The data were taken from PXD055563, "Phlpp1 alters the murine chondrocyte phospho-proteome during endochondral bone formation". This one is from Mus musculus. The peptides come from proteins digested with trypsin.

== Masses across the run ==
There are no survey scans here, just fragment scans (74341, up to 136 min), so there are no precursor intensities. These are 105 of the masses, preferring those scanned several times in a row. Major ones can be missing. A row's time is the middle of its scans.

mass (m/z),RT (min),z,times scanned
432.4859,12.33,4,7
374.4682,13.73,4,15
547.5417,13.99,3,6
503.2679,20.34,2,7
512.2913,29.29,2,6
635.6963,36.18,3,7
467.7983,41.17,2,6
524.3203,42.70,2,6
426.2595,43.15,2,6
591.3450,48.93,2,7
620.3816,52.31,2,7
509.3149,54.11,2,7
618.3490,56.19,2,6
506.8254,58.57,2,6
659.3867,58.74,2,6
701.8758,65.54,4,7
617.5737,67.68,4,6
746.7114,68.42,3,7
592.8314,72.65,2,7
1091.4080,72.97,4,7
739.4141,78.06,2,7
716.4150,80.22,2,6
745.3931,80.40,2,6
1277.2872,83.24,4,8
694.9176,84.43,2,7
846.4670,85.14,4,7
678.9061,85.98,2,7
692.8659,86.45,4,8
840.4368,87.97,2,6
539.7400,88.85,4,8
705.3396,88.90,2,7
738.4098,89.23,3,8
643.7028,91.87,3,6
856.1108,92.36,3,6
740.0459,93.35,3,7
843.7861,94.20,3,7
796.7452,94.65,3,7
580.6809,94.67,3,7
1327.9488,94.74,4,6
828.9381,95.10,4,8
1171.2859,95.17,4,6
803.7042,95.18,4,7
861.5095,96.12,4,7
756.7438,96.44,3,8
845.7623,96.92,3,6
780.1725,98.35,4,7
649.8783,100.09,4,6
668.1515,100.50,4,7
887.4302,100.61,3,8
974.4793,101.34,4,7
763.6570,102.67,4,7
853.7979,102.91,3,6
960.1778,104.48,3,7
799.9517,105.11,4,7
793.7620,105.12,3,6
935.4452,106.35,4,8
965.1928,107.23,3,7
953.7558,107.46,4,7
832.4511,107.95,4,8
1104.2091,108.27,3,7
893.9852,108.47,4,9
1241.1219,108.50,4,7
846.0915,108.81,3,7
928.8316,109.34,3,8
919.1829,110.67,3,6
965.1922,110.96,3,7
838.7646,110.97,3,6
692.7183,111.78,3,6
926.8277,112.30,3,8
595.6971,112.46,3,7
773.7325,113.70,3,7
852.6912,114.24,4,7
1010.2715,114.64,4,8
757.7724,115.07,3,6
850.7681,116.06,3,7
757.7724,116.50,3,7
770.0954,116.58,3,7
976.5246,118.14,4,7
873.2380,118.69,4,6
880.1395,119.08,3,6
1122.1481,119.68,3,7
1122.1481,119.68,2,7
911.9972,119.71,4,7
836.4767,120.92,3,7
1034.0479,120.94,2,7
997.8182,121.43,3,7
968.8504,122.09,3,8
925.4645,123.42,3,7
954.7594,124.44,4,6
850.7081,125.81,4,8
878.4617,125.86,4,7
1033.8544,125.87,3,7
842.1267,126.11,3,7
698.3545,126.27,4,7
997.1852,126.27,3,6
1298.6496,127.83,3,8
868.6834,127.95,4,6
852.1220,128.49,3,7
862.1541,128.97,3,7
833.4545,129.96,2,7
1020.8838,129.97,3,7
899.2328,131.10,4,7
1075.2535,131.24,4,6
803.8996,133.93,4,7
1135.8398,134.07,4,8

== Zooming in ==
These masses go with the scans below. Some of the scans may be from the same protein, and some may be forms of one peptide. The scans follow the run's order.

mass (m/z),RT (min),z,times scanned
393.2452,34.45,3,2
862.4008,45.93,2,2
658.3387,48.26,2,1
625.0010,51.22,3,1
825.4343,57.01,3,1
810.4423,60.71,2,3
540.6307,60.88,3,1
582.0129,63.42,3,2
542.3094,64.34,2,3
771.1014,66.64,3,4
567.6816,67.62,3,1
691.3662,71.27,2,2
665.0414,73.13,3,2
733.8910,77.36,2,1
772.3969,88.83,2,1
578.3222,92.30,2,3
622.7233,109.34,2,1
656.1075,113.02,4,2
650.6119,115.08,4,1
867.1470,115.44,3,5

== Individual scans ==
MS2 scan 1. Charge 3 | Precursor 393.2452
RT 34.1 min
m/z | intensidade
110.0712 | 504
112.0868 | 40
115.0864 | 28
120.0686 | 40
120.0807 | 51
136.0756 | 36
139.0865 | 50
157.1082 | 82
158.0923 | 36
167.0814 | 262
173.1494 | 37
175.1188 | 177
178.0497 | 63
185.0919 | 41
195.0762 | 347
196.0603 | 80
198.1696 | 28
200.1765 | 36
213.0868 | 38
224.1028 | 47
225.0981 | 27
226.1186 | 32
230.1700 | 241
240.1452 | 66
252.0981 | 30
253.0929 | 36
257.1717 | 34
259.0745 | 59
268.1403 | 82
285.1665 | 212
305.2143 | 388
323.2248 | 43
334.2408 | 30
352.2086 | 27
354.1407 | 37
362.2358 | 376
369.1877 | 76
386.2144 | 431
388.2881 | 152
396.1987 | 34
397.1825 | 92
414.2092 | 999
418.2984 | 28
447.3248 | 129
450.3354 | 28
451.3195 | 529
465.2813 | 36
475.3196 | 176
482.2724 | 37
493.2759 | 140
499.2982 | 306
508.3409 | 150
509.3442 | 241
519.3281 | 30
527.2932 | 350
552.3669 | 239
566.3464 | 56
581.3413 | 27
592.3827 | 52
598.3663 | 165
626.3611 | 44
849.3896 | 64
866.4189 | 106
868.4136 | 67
Rank 1: RQELVTK[TMTpro] (98%)
Protein: Dolichyl-diphosphooligosaccharide--protein glycosyltransferase subunit 1 (Rpn1, Q91YQ5)
Annotation: R-NH3 immonium at 112.0868, a2+ at 257.1717, b2-NH3+ at 268.1403, b2+ at 285.1665, whole tag at 305.2143, a3+ at 386.2144, b3-H2O+ at 396.1987, b3-NH3+ at 397.1825, b3+ at 414.2092, y1+ at 451.3195, a4+ at 499.2982, b4+ at 527.2932, y2+ at 552.3669, a5+ at 598.3663, b5+ at 626.3611

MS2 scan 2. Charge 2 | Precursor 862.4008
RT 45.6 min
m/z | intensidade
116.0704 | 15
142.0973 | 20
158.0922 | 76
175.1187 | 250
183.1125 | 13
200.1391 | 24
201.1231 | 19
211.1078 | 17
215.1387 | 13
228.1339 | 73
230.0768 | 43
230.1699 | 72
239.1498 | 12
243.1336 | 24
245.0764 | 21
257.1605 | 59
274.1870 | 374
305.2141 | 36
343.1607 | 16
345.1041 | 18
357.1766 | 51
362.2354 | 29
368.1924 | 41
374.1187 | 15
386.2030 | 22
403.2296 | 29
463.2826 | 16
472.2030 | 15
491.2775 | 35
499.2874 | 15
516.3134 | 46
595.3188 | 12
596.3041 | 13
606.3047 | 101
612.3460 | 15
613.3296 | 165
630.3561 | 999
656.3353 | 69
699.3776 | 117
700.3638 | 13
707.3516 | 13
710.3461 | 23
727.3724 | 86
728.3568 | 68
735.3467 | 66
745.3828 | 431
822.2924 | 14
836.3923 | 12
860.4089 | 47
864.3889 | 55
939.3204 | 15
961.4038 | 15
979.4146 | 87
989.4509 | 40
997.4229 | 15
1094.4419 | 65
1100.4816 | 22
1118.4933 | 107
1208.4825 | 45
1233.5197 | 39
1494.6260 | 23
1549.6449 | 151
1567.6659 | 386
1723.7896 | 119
Rank 1: [TMTpro]-GEDEEDN[Deamidated]NLEVR (99%)
Protein: Dolichyl-diphosphooligosaccharide--protein glycosyltransferase subunit 1 (Rpn1, Q91YQ5)
Annotation: y1-NH3+ at 158.0922, y1+ at 175.1187, int. NL-CO at 200.1391, int. LE-CO at 215.1387, int. NL at 228.1339, int. N[Deamidated]N at 230.0768, int. LE at 243.1336, int. ED at 245.0764, y2-NH3+ at 257.1605, y2+ at 274.1870, whole tag at 305.2141, int. N[Deamidated]NL at 343.1607, int. DN[Deamidated]N at 345.1041, int. NLE at 357.1766, b1+ at 362.2354, int. EDE at 374.1187, y3-NH3+ at 386.2030, y3+ at 403.2296, a2+ at 463.2826, int. N[Deamidated]NLE at 472.2030, b2+ at 491.2775, y4-NH3+ at 499.2874, y4+ at 516.3134, b3+ at 606.3047, y5-H2O+ at 612.3460, y5-NH3+ at 613.3296, y5+ at 630.3561, a4+ at 707.3516, y6-H2O+ at 727.3724, y6-NH3+ at 728.3568, b4+ at 735.3467, y6+ at 745.3828, a5+ at 836.3923, y7+ at 860.4089, b5+ at 864.3889, b6-H2O+ at 961.4038, b6+ at 979.4146, y8+ at 989.4509, b7+ at 1094.4419, y9-H2O+ at 1100.4816, y9+ at 1118.4933, b8+ at 1208.4825, y10+ at 1233.5197, precursor+ at 1723.7896

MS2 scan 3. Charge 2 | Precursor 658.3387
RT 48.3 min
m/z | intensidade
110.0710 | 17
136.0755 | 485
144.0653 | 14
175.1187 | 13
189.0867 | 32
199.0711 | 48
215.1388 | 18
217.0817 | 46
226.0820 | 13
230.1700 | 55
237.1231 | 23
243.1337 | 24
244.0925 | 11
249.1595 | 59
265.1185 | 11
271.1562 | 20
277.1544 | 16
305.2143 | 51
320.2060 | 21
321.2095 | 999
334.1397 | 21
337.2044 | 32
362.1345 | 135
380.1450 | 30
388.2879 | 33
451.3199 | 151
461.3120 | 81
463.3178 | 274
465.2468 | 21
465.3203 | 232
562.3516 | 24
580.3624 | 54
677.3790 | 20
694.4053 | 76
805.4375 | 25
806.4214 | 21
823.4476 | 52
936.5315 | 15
Rank 1: DTYLENEK[TMTpro] (99%)
Protein: Dolichyl-diphosphooligosaccharide--protein glycosyltransferase subunit 1 (Rpn1, Q91YQ5)
Annotation: Y immonium at 136.0755, a2+ at 189.0867, b2-H2O+ at 199.0711, b2+ at 217.0817, whole tag at 305.2143, b3-H2O+ at 362.1345, b3+ at 380.1450, y1+ at 451.3199, y2-H2O+ at 562.3516, y2+ at 580.3624, y3-NH3+ at 677.3790, y3+ at 694.4053, y4-H2O+ at 805.4375, y4-NH3+ at 806.4214, y4+ at 823.4476, y5+ at 936.5315

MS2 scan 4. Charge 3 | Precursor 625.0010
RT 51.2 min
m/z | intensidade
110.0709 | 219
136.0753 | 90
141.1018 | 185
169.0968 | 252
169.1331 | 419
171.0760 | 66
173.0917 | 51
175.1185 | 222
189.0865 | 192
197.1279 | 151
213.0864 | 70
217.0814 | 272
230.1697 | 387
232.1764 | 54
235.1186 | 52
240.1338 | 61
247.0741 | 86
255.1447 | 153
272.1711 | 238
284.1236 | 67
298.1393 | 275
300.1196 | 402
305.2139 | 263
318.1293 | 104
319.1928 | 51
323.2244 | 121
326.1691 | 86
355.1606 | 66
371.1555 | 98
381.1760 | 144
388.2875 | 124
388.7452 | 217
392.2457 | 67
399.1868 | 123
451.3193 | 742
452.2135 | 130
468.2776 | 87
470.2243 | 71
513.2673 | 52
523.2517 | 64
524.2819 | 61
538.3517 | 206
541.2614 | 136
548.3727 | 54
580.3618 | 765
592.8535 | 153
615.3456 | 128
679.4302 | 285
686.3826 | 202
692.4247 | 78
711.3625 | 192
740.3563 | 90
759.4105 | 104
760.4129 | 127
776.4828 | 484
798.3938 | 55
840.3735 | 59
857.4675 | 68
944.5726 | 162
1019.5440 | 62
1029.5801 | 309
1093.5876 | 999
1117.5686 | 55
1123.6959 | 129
Rank 1: SETAPAETAAPAPVEK[TMTpro] (90%)
Protein: Histone H1.5 (H1-5, P43276)
Annotation: a2+ at 189.0865, b2+ at 217.0814, int. APA at 240.1338, int. PAE at 298.1393, b3-H2O+ at 300.1196, whole tag at 305.2139, b3+ at 318.1293, int. PVE at 326.1691, b4-H2O+ at 371.1555, y4++ at 388.7452, int. ETAP at 399.1868, y1+ at 451.3193, int. PAETA at 470.2243, int. PAETAA at 541.2614, y2+ at 580.3618, y3+ at 679.4302, y4+ at 776.4828, b9-H2O+ at 840.3735, y6+ at 944.5726

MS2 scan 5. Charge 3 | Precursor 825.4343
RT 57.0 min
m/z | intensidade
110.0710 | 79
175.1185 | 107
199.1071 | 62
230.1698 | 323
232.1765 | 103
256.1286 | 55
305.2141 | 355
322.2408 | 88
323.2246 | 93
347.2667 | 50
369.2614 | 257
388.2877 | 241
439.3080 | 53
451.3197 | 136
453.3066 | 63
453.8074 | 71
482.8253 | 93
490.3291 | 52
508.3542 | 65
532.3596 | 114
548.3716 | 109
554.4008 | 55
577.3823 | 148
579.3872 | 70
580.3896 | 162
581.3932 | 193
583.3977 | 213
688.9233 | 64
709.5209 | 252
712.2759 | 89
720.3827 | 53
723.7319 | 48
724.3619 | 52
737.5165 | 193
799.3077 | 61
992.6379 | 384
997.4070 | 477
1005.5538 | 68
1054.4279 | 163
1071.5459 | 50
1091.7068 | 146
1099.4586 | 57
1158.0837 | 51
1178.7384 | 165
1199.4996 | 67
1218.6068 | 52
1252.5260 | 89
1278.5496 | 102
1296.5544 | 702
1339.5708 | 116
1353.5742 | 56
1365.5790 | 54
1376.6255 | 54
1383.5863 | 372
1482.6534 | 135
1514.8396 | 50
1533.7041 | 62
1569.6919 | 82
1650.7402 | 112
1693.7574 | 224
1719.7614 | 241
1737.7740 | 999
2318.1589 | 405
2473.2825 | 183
Rank 1: [TMTpro]-K[TMTpro]PASVSPTTPTSPTEGEAS and a sodium ion in place of a proton (+21.982 Da), position not fixed by the fragments (90%)
Protein: Cytoplasmic dynein 1 light intermediate chain 1 (Dync1li1, Q8R1Q8)
Annotation: int. PT at 199.1071, int. PAS at 256.1286, whole tag at 305.2141, b1++ at 369.2614, b3++ at 453.3066, b3++ 13C at 453.8074, b8++ at 688.9233, a1+ at 709.5209, y7+ at 712.2759, b1+ at 737.5165, y8+ at 799.3077, b4+ at 992.6379, y10+ at 997.4070, b5+ at 1091.7068, b6+ at 1178.7384, y12+ at 1199.4996, y13-H2O+ at 1278.5496, y13+ at 1296.5544, y14-H2O+ at 1365.5790, y14+ at 1383.5863, y15+ at 1482.6534, y16+ at 1569.6919, y18-H2O+ at 1719.7614, y18+ at 1737.7740

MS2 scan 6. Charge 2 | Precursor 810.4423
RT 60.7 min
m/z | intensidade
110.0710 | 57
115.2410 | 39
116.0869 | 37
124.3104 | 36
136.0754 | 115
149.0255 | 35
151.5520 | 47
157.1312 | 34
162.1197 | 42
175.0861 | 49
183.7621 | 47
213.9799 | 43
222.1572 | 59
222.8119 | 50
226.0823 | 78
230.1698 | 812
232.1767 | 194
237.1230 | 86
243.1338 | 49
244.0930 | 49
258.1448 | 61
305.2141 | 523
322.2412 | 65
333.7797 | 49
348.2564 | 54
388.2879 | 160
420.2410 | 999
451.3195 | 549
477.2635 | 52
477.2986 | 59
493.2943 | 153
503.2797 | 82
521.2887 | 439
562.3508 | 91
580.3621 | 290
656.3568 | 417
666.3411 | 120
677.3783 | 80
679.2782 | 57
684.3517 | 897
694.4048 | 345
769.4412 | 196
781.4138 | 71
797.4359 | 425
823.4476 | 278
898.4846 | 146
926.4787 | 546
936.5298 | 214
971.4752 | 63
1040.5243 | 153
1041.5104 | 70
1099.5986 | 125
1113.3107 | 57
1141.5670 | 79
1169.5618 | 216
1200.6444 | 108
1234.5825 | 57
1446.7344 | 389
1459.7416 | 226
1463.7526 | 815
Against scan 3, this peptide measures about 304.21 Da heavier. Shared peaks include that scan's y1+, y2+, y3+, y4+ and y5+. Moved by the same mass: scan 3's b2+ to 521.2887, b3+ to 684.3517.
Rank 1: [TMTpro]-DTYLENEK[TMTpro] (99%)
Protein: Dolichyl-diphosphooligosaccharide--protein glycosyltransferase subunit 1 (Rpn1, Q91YQ5)
Annotation: Y immonium at 136.0754, int. EN-H2O at 226.0823, int. LE at 243.1338, int. EN at 244.0930, whole tag at 305.2141, b1+ at 420.2410, y1+ at 451.3195, a2+ at 493.2943, b2-H2O+ at 503.2797, b2+ at 521.2887, y2-H2O+ at 562.3508, y2+ at 580.3621, a3+ at 656.3568, b3-H2O+ at 666.3411, y3-NH3+ at 677.3783, b3+ at 684.3517, y3+ at 694.4048, a4+ at 769.4412, b4+ at 797.4359, y4+ at 823.4476, a5+ at 898.4846, b5+ at 926.4787, y5+ at 936.5298, b6+ at 1040.5243, y6+ at 1099.5986, a7+ at 1141.5670, b7+ at 1169.5618, y7+ at 1200.6444

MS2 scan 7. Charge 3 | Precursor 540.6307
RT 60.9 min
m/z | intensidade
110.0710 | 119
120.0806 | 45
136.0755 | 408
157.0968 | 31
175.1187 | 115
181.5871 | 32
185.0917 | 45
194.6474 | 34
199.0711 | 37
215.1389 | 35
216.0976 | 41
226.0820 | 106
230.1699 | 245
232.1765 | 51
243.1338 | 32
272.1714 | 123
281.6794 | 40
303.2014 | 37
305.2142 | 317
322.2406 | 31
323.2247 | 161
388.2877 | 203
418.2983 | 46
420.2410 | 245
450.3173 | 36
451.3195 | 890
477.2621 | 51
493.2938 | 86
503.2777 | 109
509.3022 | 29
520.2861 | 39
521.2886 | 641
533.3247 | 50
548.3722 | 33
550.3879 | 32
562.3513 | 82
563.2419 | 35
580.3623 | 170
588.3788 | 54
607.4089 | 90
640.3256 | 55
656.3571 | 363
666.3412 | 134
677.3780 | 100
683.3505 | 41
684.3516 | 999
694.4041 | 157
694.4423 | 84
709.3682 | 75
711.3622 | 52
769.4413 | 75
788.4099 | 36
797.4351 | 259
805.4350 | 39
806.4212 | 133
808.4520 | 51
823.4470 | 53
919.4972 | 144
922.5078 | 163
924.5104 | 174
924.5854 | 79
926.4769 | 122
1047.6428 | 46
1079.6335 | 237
The same neutral mass as scan 6, in a different charge state and at about the same time. Shared peaks include scan 6's b2+, b3+, b4+, b5+, y1+, y2+, y3+ and y4+.
Rank 1: [TMTpro]-DTYLENEK[TMTpro] (99%)
Protein: Dolichyl-diphosphooligosaccharide--protein glycosyltransferase subunit 1 (Rpn1, Q91YQ5)
Annotation: Y immonium at 136.0755, int. LE-CO at 215.1389, int. LE at 243.1338, y2-H2O++ at 281.6794, whole tag at 305.2142, b1+ at 420.2410, y1+ at 451.3195, a2+ at 493.2938, b2-H2O+ at 503.2777, b2+ at 521.2886, y2-H2O+ at 562.3513, y2+ at 580.3623, a3+ at 656.3571, b3-H2O+ at 666.3412, y3-NH3+ at 677.3780, b3+ at 684.3516, y3+ at 694.4041, a4+ at 769.4413, b4+ at 797.4351, y4-H2O+ at 805.4350, y4-NH3+ at 806.4212, y4+ at 823.4470, y5-NH3+ at 919.4972, b5+ at 926.4769

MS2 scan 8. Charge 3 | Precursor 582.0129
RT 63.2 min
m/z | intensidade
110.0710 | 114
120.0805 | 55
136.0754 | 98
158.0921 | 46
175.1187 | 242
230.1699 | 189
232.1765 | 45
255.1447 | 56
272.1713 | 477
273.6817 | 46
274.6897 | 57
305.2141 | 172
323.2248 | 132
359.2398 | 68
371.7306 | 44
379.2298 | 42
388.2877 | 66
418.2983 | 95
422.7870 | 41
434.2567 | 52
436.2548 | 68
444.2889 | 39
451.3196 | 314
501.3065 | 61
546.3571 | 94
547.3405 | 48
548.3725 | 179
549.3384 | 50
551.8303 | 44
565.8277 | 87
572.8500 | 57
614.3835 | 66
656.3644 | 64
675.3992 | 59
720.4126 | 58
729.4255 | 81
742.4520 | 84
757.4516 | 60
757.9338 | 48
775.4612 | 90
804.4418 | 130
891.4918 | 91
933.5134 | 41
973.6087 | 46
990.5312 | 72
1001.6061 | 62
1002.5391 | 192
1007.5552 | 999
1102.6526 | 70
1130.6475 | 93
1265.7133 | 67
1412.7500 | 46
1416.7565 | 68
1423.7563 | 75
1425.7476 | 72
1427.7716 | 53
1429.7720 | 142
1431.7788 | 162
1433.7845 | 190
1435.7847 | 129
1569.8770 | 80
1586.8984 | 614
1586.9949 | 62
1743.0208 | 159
Rank 1: [TMTpro]-RIQGIEEYK[TMTpro] (90%)
Protein: Cytoplasmic dynein 1 light intermediate chain 1 (Dync1li1, Q8R1Q8)
Annotation: Y immonium at 136.0754, whole tag at 305.2141, b4-NH3++ at 371.7306, y1+ at 451.3196, b6++ at 501.3065, b7++ at 565.8277, y2+ at 614.3835, b4-NH3+ at 742.4520, a6+ at 973.6087, b6+ at 1001.6061, a7+ at 1102.6526, b7+ at 1130.6475, y8-H2O+ at 1265.7133

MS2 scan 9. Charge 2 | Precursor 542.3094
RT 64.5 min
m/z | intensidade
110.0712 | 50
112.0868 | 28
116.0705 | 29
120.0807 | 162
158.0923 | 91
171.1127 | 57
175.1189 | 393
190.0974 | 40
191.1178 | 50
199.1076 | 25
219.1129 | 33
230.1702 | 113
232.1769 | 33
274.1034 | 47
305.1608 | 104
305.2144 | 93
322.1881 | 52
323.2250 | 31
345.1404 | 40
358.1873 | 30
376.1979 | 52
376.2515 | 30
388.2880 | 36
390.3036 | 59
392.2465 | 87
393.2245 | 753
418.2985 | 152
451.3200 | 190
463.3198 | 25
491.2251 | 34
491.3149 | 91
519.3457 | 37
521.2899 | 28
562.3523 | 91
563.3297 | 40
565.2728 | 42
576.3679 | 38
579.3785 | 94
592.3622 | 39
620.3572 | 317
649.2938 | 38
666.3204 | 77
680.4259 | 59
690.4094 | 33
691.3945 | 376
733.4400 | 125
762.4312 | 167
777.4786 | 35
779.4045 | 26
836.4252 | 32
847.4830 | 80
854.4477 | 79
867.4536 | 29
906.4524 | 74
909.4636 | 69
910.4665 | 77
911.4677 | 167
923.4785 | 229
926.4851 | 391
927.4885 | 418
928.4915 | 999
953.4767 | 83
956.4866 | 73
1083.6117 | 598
Rank 1: [TMTpro]-LTGDAFR (99%)
Protein: Thioredoxin domain-containing protein 12 (Txndc12, Q9CQU0)
Annotation: R-NH3 immonium at 112.0868, F immonium at 120.0807, y1-NH3+ at 158.0923, y1+ at 175.1189, int. TGD at 274.1034, y2-NH3+ at 305.1608, whole tag at 305.2144, y2+ at 322.1881, int. TGDA at 345.1404, y3-NH3+ at 376.1979, a1+ at 390.3036, y3+ at 393.2245, b1+ at 418.2985, y4-NH3+ at 491.2251, b2+ at 519.3457, y5+ at 565.2728, b3+ at 576.3679, y6-NH3+ at 649.2938, y6+ at 666.3204, b4+ at 691.3945, b5+ at 762.4312, precursor+ at 1083.6117

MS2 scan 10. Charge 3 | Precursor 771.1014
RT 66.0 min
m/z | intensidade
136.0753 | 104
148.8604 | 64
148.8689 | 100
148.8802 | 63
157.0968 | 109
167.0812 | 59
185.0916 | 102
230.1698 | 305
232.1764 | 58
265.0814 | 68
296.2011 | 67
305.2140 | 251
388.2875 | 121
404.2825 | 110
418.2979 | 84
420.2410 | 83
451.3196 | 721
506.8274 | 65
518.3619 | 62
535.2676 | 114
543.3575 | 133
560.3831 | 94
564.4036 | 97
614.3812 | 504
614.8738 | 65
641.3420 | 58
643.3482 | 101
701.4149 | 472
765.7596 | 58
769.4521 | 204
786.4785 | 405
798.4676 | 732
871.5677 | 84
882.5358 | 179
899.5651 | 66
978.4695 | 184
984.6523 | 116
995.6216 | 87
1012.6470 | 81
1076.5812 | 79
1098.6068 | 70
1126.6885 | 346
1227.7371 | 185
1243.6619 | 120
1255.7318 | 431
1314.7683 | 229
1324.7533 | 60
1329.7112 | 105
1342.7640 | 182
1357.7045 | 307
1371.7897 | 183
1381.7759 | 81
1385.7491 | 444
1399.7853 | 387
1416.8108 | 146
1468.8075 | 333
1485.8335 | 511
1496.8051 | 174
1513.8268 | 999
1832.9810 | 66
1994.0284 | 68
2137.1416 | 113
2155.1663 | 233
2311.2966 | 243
Rank 1: [TMTpro]-VRPEIINESGNPSYK[TMTpro] (99%)
Protein: Thioredoxin domain-containing protein 12 (Txndc12, Q9CQU0)
Annotation: Y immonium at 136.0753, int. PS-CO at 157.0968, int. PS-H2O at 167.0812, int. PS at 185.0916, whole tag at 305.2140, b1+ at 404.2825, y1+ at 451.3196, b6++ at 506.8274, b2-NH3+ at 543.3575, b2+ at 560.3831, y2+ at 614.3812, y3+ at 701.4149, b4-NH3+ at 769.4521, b4+ at 786.4785, y4+ at 798.4676, a5+ at 871.5677, b5-NH3+ at 882.5358, b5+ at 899.5651, a6+ at 984.6523, b6-NH3+ at 995.6216, b6+ at 1012.6470, b7+ at 1126.6885, a8+ at 1227.7371, b8+ at 1255.7318, a9+ at 1314.7683, b9-H2O+ at 1324.7533, b9+ at 1342.7640, a10+ at 1371.7897, b10-H2O+ at 1381.7759, b10+ at 1399.7853, a11+ at 1485.8335, b11-NH3+ at 1496.8051, b11+ at 1513.8268, precursor+ at 2311.2966

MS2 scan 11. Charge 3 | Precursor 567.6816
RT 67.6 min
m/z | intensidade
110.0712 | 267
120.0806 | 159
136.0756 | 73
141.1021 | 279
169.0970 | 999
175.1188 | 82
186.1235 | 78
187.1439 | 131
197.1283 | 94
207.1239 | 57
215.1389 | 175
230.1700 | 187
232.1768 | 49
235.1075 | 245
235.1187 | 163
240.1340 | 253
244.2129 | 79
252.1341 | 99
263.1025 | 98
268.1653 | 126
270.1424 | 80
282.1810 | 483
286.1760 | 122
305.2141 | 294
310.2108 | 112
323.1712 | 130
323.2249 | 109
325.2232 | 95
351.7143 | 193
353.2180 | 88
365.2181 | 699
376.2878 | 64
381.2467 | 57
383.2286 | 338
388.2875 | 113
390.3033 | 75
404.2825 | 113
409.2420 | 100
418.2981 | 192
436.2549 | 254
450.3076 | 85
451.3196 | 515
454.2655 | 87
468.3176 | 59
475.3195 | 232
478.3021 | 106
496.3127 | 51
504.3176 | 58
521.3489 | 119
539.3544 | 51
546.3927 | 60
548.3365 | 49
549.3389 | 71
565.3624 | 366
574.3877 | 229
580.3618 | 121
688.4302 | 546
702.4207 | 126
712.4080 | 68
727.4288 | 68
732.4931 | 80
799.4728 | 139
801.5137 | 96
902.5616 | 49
Rank 1: [TMTpro]-IGVNLTPHNK[TMTpro] (99%)
Protein: Pyrroline-5-carboxylate reductase 1, mitochondrial (Pycr1, Q922W5)
Annotation: H immonium at 110.0712, whole tag at 305.2141, y3++ at 351.7143, a1+ at 390.3033, b1+ at 418.2981, y1+ at 451.3196, b2+ at 475.3195, a3+ at 546.3927, y2-NH3+ at 548.3365, y2+ at 565.3624, b3+ at 574.3877, b4+ at 688.4302, y3+ at 702.4207, y4+ at 799.4728, b5+ at 801.5137, b6+ at 902.5616

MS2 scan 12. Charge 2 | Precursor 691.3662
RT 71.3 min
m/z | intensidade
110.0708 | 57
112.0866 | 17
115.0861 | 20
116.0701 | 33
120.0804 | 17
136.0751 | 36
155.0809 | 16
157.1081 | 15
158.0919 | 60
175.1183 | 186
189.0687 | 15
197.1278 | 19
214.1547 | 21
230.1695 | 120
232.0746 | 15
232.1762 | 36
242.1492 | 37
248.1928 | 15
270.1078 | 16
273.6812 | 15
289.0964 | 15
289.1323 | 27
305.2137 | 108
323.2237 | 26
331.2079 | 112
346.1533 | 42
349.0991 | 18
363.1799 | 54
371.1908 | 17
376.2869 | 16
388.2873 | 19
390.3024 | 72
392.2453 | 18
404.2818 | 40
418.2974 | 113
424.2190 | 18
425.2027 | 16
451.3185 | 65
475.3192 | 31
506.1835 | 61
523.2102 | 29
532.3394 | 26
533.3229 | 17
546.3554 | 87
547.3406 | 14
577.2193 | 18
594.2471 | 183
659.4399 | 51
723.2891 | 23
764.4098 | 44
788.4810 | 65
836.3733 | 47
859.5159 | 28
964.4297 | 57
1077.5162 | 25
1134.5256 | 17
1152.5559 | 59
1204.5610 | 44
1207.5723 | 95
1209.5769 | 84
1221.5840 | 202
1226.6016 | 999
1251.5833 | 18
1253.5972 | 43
Rank 1: [TMTpro]-LQLEAC[Carbamidomethyl]GMR (99%)
Protein: Golgi phosphoprotein 3 (Golph3, Q9CRA5)
Annotation: R-NH3 immonium at 112.0866, y1-H2O+ at 157.1081, y1-NH3+ at 158.0919, y1+ at 175.1183, int. AC[Carbamidomethyl]G at 289.0964, y2-NH3+ at 289.1323, whole tag at 305.2137, y3-NH3+ at 346.1533, int. C[Carbamidomethyl]GM at 349.0991, y3+ at 363.1799, int. QLE at 371.1908, a1+ at 390.3024, b1+ at 418.2974, y4-NH3+ at 506.1835, y4+ at 523.2102, b2+ at 546.3554, y5-NH3+ at 577.2193, y5+ at 594.2471, b3+ at 659.4399, y6+ at 723.2891, b4+ at 788.4810, y7+ at 836.3733, b5+ at 859.5159, y8+ at 964.4297

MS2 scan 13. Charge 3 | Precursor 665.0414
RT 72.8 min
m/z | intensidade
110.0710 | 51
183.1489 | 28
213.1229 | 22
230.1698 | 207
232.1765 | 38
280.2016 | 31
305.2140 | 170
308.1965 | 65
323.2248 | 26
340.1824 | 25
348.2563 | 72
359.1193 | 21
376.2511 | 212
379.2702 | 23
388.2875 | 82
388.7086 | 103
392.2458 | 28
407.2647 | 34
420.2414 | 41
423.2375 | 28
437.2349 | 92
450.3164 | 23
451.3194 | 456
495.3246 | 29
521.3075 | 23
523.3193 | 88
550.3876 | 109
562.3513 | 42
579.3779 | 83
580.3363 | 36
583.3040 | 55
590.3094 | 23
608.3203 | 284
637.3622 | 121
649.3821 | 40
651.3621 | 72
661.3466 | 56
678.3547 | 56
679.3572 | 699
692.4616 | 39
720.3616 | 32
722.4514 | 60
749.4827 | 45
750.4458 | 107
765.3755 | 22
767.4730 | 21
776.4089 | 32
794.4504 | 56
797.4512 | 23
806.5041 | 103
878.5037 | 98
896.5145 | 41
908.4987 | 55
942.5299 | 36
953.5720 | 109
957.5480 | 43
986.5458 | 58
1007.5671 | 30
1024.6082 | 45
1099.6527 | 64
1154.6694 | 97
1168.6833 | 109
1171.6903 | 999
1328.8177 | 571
Rank 1: [TMTpro]-SSEAPPLVNEDVK[TMTpro] (99%)
Protein: Dolichyl-diphosphooligosaccharide--protein glycosyltransferase subunit 1 (Rpn1, Q91YQ5)
Annotation: whole tag at 305.2140, int. PPL at 308.1965, int. NED at 359.1193, b1+ at 392.2458, int. PPLV at 407.2647, y1+ at 451.3194, int. PPLVN at 521.3075, y2+ at 550.3876, b3-H2O+ at 590.3094, b3+ at 608.3203, a4+ at 651.3621, b4-H2O+ at 661.3466, b4+ at 679.3572, b5+ at 776.4089, y4+ at 794.4504, y5+ at 908.4987, b7+ at 986.5458, y6+ at 1007.5671

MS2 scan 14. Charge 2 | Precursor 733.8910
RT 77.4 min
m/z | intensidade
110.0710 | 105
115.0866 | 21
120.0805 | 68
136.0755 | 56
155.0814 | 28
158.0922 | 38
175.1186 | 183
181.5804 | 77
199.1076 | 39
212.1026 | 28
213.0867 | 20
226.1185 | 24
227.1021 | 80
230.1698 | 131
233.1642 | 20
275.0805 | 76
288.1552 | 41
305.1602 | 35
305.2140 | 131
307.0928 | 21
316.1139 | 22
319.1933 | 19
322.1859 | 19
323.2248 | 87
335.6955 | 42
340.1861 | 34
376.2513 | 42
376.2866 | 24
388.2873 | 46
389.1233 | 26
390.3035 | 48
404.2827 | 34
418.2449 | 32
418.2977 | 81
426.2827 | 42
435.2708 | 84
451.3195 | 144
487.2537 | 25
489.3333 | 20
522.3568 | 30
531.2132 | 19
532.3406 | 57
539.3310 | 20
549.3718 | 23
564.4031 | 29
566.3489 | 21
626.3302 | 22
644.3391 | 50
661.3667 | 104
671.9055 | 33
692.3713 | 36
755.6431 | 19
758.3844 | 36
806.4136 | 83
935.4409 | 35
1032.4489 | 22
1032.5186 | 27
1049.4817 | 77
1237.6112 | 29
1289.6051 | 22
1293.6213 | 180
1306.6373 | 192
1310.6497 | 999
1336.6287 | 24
Rank 1: [TMTpro]-LNC[Carbamidomethyl]NPELFR (99%)
Protein: Protein transport protein Sec24A (Sec24a, Q3U2P1)
Annotation: F immonium at 120.0805, y1-NH3+ at 158.0922, y1+ at 175.1186, y2-NH3+ at 305.1602, whole tag at 305.2140, y2+ at 322.1859, int. PEL at 340.1861, int. NC[Carbamidomethyl]N at 389.1233, a1+ at 390.3035, y3-NH3+ at 418.2449, b1+ at 418.2977, y3+ at 435.2708, int. PELF at 487.2537, b2+ at 532.3406, y5-NH3+ at 644.3391, y5+ at 661.3667, b3+ at 692.3713, y6-NH3+ at 758.3844, b4+ at 806.4136, y7+ at 935.4409, y8-NH3+ at 1032.4489, b6+ at 1032.5186, y8+ at 1049.4817

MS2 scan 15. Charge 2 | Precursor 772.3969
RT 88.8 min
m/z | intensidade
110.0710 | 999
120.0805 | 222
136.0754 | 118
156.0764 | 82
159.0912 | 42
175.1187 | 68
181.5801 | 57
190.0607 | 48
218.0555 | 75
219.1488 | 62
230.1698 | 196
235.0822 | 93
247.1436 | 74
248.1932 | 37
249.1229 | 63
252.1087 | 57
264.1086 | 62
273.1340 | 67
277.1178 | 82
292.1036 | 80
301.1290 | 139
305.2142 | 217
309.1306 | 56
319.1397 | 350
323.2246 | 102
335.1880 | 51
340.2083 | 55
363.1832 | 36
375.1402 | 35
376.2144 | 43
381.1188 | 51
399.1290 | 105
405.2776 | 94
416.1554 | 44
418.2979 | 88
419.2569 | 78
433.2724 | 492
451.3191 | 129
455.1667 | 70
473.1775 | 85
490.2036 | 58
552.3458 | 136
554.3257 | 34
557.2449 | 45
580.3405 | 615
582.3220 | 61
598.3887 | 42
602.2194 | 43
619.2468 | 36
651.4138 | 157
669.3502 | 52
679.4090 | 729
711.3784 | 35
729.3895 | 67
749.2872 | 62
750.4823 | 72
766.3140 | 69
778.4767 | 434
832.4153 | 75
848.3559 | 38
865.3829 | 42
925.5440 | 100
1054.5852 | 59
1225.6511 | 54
Rank 1: [TMTpro]-QFVVFEGNHY (99%)
Protein: Dolichyl-diphosphooligosaccharide--protein glycosyltransferase subunit 1 (Rpn1, Q91YQ5)
Annotation: H immonium at 110.0710, F immonium at 120.0805, Y immonium at 136.0754, int. FV-CO at 219.1488, int. FV at 247.1436, int. FE-CO at 249.1229, int. NH at 252.1087, int. FE at 277.1178, y2-H2O+ at 301.1290, whole tag at 305.2142, int. GNH at 309.1306, y2+ at 319.1397, a1+ at 405.2776, y3-NH3+ at 416.1554, b1+ at 433.2724, y4-NH3+ at 473.1775, y4+ at 490.2036, a2+ at 552.3458, b2+ at 580.3405, y5-NH3+ at 602.2194, y5+ at 619.2468, a3+ at 651.4138, b3+ at 679.4090, y6-NH3+ at 749.2872, a4+ at 750.4823, y6+ at 766.3140, b4+ at 778.4767, y7-NH3+ at 848.3559, y7+ at 865.3829, b5+ at 925.5440, b6+ at 1054.5852, b8+ at 1225.6511

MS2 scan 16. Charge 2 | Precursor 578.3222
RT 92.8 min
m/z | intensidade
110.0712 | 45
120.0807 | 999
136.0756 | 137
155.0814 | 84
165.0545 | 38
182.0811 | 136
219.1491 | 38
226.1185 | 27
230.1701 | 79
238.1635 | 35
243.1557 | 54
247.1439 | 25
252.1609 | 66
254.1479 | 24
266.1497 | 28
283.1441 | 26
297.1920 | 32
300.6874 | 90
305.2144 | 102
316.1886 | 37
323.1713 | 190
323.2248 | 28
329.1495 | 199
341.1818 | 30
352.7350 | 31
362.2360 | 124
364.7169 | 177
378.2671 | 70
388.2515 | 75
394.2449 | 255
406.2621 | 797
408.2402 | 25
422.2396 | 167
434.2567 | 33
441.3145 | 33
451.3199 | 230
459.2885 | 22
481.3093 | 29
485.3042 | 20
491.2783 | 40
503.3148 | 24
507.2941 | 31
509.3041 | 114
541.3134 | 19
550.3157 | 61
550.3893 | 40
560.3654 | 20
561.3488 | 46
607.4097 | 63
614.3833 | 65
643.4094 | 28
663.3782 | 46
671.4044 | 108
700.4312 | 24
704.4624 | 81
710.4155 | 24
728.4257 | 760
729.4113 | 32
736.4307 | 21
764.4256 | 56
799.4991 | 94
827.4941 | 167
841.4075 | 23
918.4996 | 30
Rank 1: unassigned
Some peaks fit a peptide that may have been co-isolated: [TMTpro]-GFPGTPGLPGVK[TMTpro] (3+), giving y1+ at 451.3199, b2+ at 509.3041, y2+ at 550.3893, y3+ at 607.4097, b4+ at 663.3782, y4+ at 704.4624, b5+ at 764.4256, b7+ at 918.4996

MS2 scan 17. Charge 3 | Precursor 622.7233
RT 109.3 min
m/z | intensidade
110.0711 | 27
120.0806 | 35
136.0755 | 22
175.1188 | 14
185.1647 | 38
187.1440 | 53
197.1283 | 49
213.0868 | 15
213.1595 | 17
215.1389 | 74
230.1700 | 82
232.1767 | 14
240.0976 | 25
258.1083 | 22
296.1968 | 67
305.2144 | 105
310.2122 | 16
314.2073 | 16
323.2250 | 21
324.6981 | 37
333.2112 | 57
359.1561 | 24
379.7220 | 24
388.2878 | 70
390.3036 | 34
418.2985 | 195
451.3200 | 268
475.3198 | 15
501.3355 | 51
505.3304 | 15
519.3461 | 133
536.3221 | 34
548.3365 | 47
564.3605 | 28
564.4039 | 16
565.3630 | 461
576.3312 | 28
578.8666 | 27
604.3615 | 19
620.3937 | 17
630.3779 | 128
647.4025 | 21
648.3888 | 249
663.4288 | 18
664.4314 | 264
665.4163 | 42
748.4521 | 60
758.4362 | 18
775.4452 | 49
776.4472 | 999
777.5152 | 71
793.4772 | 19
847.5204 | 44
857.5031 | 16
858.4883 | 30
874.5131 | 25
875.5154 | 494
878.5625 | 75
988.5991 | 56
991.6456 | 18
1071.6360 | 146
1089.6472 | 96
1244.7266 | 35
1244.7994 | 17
Rank 1: [TMTpro]-ITEQVLTLVNK[TMTpro] (99%)
Protein: Dolichyl-diphosphooligosaccharide--protein glycosyltransferase subunit 1 (Rpn1, Q91YQ5)
Annotation: int. VL-CO at 185.1647, int. LT-CO at 187.1440, int. LT-H2O at 197.1283, int. VL at 213.1595, int. LT at 215.1389, int. EQ-H2O at 240.0976, int. EQ at 258.1083, int. VLT-H2O at 296.1968, whole tag at 305.2144, int. VLT at 314.2073, int. TEQ at 359.1561, a1+ at 390.3036, b1+ at 418.2985, y1+ at 451.3200, b2-H2O+ at 501.3355, b2+ at 519.3461, y2-NH3+ at 548.3365, y2+ at 565.3630, a3+ at 620.3937, b3-H2O+ at 630.3779, y3-NH3+ at 647.4025, b3+ at 648.3888, y3+ at 664.4314, a4+ at 748.4521, b4-H2O+ at 758.4362, b4+ at 776.4472, y4+ at 777.5152, a5+ at 847.5204, b5-H2O+ at 857.5031, b5-NH3+ at 858.4883, b5+ at 875.5154, y5+ at 878.5625, b6+ at 988.5991, y6+ at 991.6456, b7-H2O+ at 1071.6360, b7+ at 1089.6472

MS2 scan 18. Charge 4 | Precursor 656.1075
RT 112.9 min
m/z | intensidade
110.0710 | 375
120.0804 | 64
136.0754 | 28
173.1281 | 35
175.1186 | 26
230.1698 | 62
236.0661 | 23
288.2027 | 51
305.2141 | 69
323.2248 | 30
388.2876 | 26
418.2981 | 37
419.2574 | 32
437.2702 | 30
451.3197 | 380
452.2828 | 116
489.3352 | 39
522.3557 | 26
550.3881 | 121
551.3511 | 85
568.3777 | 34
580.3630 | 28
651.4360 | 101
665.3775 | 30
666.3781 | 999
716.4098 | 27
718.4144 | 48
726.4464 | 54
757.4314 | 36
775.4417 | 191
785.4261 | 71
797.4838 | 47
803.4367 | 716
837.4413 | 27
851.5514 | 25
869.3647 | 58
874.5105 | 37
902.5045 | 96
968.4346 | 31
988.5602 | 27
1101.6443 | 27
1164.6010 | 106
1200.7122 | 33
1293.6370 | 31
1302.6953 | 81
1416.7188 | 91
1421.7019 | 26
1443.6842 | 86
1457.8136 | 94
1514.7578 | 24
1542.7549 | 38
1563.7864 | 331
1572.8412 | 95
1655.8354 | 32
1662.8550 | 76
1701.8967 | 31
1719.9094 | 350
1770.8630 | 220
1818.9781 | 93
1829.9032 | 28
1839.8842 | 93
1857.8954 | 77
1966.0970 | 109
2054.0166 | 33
Rank 1: [TMTpro]-FVDHVFDEQVIDSLTVK[TMTpro] and a sodium ion in place of a proton (+21.982 Da), position not fixed by the fragments (90%)
Protein: Dolichyl-diphosphooligosaccharide--protein glycosyltransferase subunit 1 (Rpn1, Q91YQ5)
Annotation: H immonium at 110.0710, F immonium at 120.0804, whole tag at 305.2141, y1+ at 451.3197, b1+ at 452.2828, y2+ at 550.3881, b2+ at 551.3511, y3+ at 651.4360, b3+ at 666.3781, a4+ at 775.4417, b4-H2O+ at 785.4261, b4+ at 803.4367, y5+ at 851.5514, a5+ at 874.5105, b5+ at 902.5045, y6+ at 988.5602, y7+ at 1101.6443, b7+ at 1164.6010, y8+ at 1200.7122, b8+ at 1293.6370, b9+ at 1421.7019, y10+ at 1457.8136, y11+ at 1572.8412, y12-H2O+ at 1701.8967, y12+ at 1719.9094, b12+ at 1770.8630, y13+ at 1818.9781, a13+ at 1829.9032, b13-H2O+ at 1839.8842, b13+ at 1857.8954, b15-H2O+ at 2054.0166

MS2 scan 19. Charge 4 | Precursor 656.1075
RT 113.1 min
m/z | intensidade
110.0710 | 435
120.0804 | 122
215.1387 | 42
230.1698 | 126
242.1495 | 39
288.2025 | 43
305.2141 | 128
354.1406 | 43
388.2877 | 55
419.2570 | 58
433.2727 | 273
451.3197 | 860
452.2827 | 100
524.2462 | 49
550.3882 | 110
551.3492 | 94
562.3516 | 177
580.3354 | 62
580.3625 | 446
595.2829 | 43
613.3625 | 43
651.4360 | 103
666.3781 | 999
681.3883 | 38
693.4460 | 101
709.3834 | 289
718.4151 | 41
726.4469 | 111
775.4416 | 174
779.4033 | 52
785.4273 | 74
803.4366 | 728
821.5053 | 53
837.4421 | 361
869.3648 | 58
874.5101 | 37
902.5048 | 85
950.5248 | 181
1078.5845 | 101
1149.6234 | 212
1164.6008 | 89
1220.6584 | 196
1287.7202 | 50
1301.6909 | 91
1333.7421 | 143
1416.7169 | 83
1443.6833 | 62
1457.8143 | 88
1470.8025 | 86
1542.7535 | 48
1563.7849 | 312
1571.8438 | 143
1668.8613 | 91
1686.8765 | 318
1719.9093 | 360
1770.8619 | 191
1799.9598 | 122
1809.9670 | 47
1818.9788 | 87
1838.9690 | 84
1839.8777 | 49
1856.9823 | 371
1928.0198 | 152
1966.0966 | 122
The same neutral mass and time as scan 18, whose b5+, b7+, b12+, y2+, y3+, y10+, y12+ and y13+ recur. So it is probably the same peptide, although on its own this scan gives no match.
Rank 1: unknown

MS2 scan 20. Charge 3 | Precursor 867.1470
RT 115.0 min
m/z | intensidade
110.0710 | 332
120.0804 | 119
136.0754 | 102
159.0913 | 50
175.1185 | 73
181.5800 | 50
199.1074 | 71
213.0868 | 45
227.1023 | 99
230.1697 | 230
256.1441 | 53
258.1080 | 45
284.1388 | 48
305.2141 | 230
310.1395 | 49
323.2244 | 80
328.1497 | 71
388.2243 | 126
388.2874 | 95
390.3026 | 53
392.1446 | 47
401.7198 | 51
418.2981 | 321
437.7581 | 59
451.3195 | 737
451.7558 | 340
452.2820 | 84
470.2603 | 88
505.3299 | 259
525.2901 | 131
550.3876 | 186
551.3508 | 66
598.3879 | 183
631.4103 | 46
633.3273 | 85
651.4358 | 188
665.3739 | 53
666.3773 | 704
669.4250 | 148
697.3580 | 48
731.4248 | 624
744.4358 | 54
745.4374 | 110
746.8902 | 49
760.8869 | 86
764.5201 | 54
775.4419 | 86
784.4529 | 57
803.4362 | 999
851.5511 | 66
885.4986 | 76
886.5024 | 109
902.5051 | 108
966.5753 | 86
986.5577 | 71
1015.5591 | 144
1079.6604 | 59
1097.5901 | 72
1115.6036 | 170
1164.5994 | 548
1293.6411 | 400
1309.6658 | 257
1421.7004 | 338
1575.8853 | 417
Compared with scan 18, the neutral mass is about 21.98 Da lighter. The peaks in common include that scan's b5+, b7+, b8+, b9+, y1+, y2+, y3+ and y5+. Moved by the same mass: that scan's y6+ to 966.5753, y7+ to 1079.6604.
Rank 1: [TMTpro]-FVDHVFDEQVIDSLTVK[TMTpro] (99%)
Protein: Dolichyl-diphosphooligosaccharide--protein glycosyltransferase subunit 1 (Rpn1, Q91YQ5)
Annotation: H immonium at 110.0710, F immonium at 120.0804, int. EQ at 258.1080, whole tag at 305.2141, int. FDE at 392.1446, y1+ at 451.3195, b5++ at 451.7558, b1+ at 452.2820, int. EQVI at 470.2603, b6++ at 525.2901, y2+ at 550.3876, b2+ at 551.3508, y3+ at 651.4358, b3+ at 666.3773, b10++ at 760.8869, y4+ at 764.5201, a4+ at 775.4419, b4+ at 803.4362, y5+ at 851.5511, b5+ at 902.5051, y6+ at 966.5753, y7+ at 1079.6604, b7+ at 1164.5994, b8+ at 1293.6411, b9+ at 1421.7004
Apparently also in the isolation window: [TMTpro]-LSPEPWTPETGLVTDAFK[TMTpro] (3+), giving b2+ at 505.3299, y2+ at 598.3879, y3+ at 669.4250, b4+ at 731.4248, y4+ at 784.4529, y5+ at 885.4986, b7+ at 1115.6036

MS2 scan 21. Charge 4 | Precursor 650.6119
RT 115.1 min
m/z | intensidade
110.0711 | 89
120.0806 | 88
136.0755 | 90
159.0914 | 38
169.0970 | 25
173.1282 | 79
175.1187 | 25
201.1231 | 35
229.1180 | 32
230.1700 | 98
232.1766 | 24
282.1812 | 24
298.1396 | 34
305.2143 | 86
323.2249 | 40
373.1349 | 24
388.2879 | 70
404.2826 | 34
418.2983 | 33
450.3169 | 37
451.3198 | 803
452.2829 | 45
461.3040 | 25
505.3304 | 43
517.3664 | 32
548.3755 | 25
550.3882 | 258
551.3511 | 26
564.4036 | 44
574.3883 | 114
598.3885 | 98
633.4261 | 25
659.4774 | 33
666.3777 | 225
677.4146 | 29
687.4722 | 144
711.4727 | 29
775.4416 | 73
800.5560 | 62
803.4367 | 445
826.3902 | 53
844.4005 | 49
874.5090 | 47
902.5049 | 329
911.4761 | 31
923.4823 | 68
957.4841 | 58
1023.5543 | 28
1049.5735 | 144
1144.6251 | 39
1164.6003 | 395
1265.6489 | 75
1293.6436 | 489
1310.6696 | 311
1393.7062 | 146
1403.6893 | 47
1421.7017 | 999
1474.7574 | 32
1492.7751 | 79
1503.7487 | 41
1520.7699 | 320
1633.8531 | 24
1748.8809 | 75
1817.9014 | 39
Same neutral mass as scan 20, in a different charge state and at about the same time. Shared peaks include scan 20's b3+, b4+, b5+, b7+, b8+, b9+, y1+ and y2+.
Rank 1: [TMTpro]-FVDHVFDEQVIDSLTVK[TMTpro] (99%)
Protein: Dolichyl-diphosphooligosaccharide--protein glycosyltransferase subunit 1 (Rpn1, Q91YQ5)
Annotation: H immonium at 110.0711, F immonium at 120.0806, int. SL-CO at 173.1282, int. SL at 201.1231, int. ID at 229.1180, whole tag at 305.2143, int. DEQ at 373.1349, y1+ at 451.3198, b1+ at 452.2829, y2+ at 550.3882, b2+ at 551.3511, y3-H2O+ at 633.4261, b3+ at 666.3777, a4+ at 775.4416, b4+ at 803.4367, a5+ at 874.5090, b5+ at 902.5049, b6+ at 1049.5735, b7+ at 1164.6003, a8+ at 1265.6489, b8+ at 1293.6436, a9+ at 1393.7062, b9-H2O+ at 1403.6893, b9+ at 1421.7017, a10+ at 1492.7751, b10-NH3+ at 1503.7487, b10+ at 1520.7699, b11+ at 1633.8531, b12+ at 1748.8809, b13-H2O+ at 1817.9014

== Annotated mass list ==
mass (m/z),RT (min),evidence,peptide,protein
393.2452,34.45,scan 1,RQELVTK[TMTpro],Rpn1
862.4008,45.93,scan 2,[TMTpro]-GEDEEDN[Deamidated]NLEVR,Rpn1
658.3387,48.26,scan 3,DTYLENEK[TMTpro],Rpn1
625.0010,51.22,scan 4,SETAPAETAAPAPVEK[TMTpro],H1-5
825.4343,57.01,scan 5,[TMTpro]-K[TMTpro]PASVSPTTPTSPTEGEAS with a sodium ion in place of a proton (+21.982 Da) (unlocalised),Dync1li1
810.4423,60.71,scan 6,[TMTpro]-DTYLENEK[TMTpro],Rpn1
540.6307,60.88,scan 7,[TMTpro]-DTYLENEK[TMTpro],Rpn1
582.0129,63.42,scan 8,[TMTpro]-RIQGIEEYK[TMTpro],Dync1li1
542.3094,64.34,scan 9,[TMTpro]-LTGDAFR,Txndc12
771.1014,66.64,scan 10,[TMTpro]-VRPEIINESGNPSYK[TMTpro],Txndc12
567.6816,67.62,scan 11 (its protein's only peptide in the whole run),[TMTpro]-IGVNLTPHNK[TMTpro],Pycr1 (rests on one peptide)
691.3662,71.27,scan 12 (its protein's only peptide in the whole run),[TMTpro]-LQLEAC[Carbamidomethyl]GMR,Golph3 (rests on one peptide)
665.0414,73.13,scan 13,[TMTpro]-SSEAPPLVNEDVK[TMTpro],Rpn1
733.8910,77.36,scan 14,[TMTpro]-LNC[Carbamidomethyl]NPELFR,Sec24a
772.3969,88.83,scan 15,[TMTpro]-QFVVFEGNHY,Rpn1
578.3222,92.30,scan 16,unassigned,-
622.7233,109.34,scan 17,[TMTpro]-ITEQVLTLVNK[TMTpro],Rpn1
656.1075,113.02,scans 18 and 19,[TMTpro]-FVDHVFDEQVIDSLTVK[TMTpro] with a sodium ion in place of a proton (+21.982 Da); the site is not settled,Rpn1
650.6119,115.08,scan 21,[TMTpro]-FVDHVFDEQVIDSLTVK[TMTpro],Rpn1
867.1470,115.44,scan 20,[TMTpro]-FVDHVFDEQVIDSLTVK[TMTpro],Rpn1

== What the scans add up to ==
- Scans 1, 2, 3, 6, 7, 13, 15, 17, 18, 20 and 21: 7 peptides of Dolichyl-diphosphooligosaccharide--protein glycosyltransferase subunit 1 (Rpn1, Q91YQ5). These scans cover residues 26-38, 91-102, 153-162, 356-372, 479-489, 581-588 and 594-600 of its 608 residues.
- Scans 5 and 8: 2 peptides of Cytoplasmic dynein 1 light intermediate chain 1 (Dync1li1, Q8R1Q8). These scans cover residues 86-94 and 505-523 of its 523 residues.
- Scans 9 and 10: 2 peptides of Thioredoxin domain-containing protein 12 (Txndc12, Q9CQU0). These scans cover residues 122-136 and 156-162 of its 170 residues.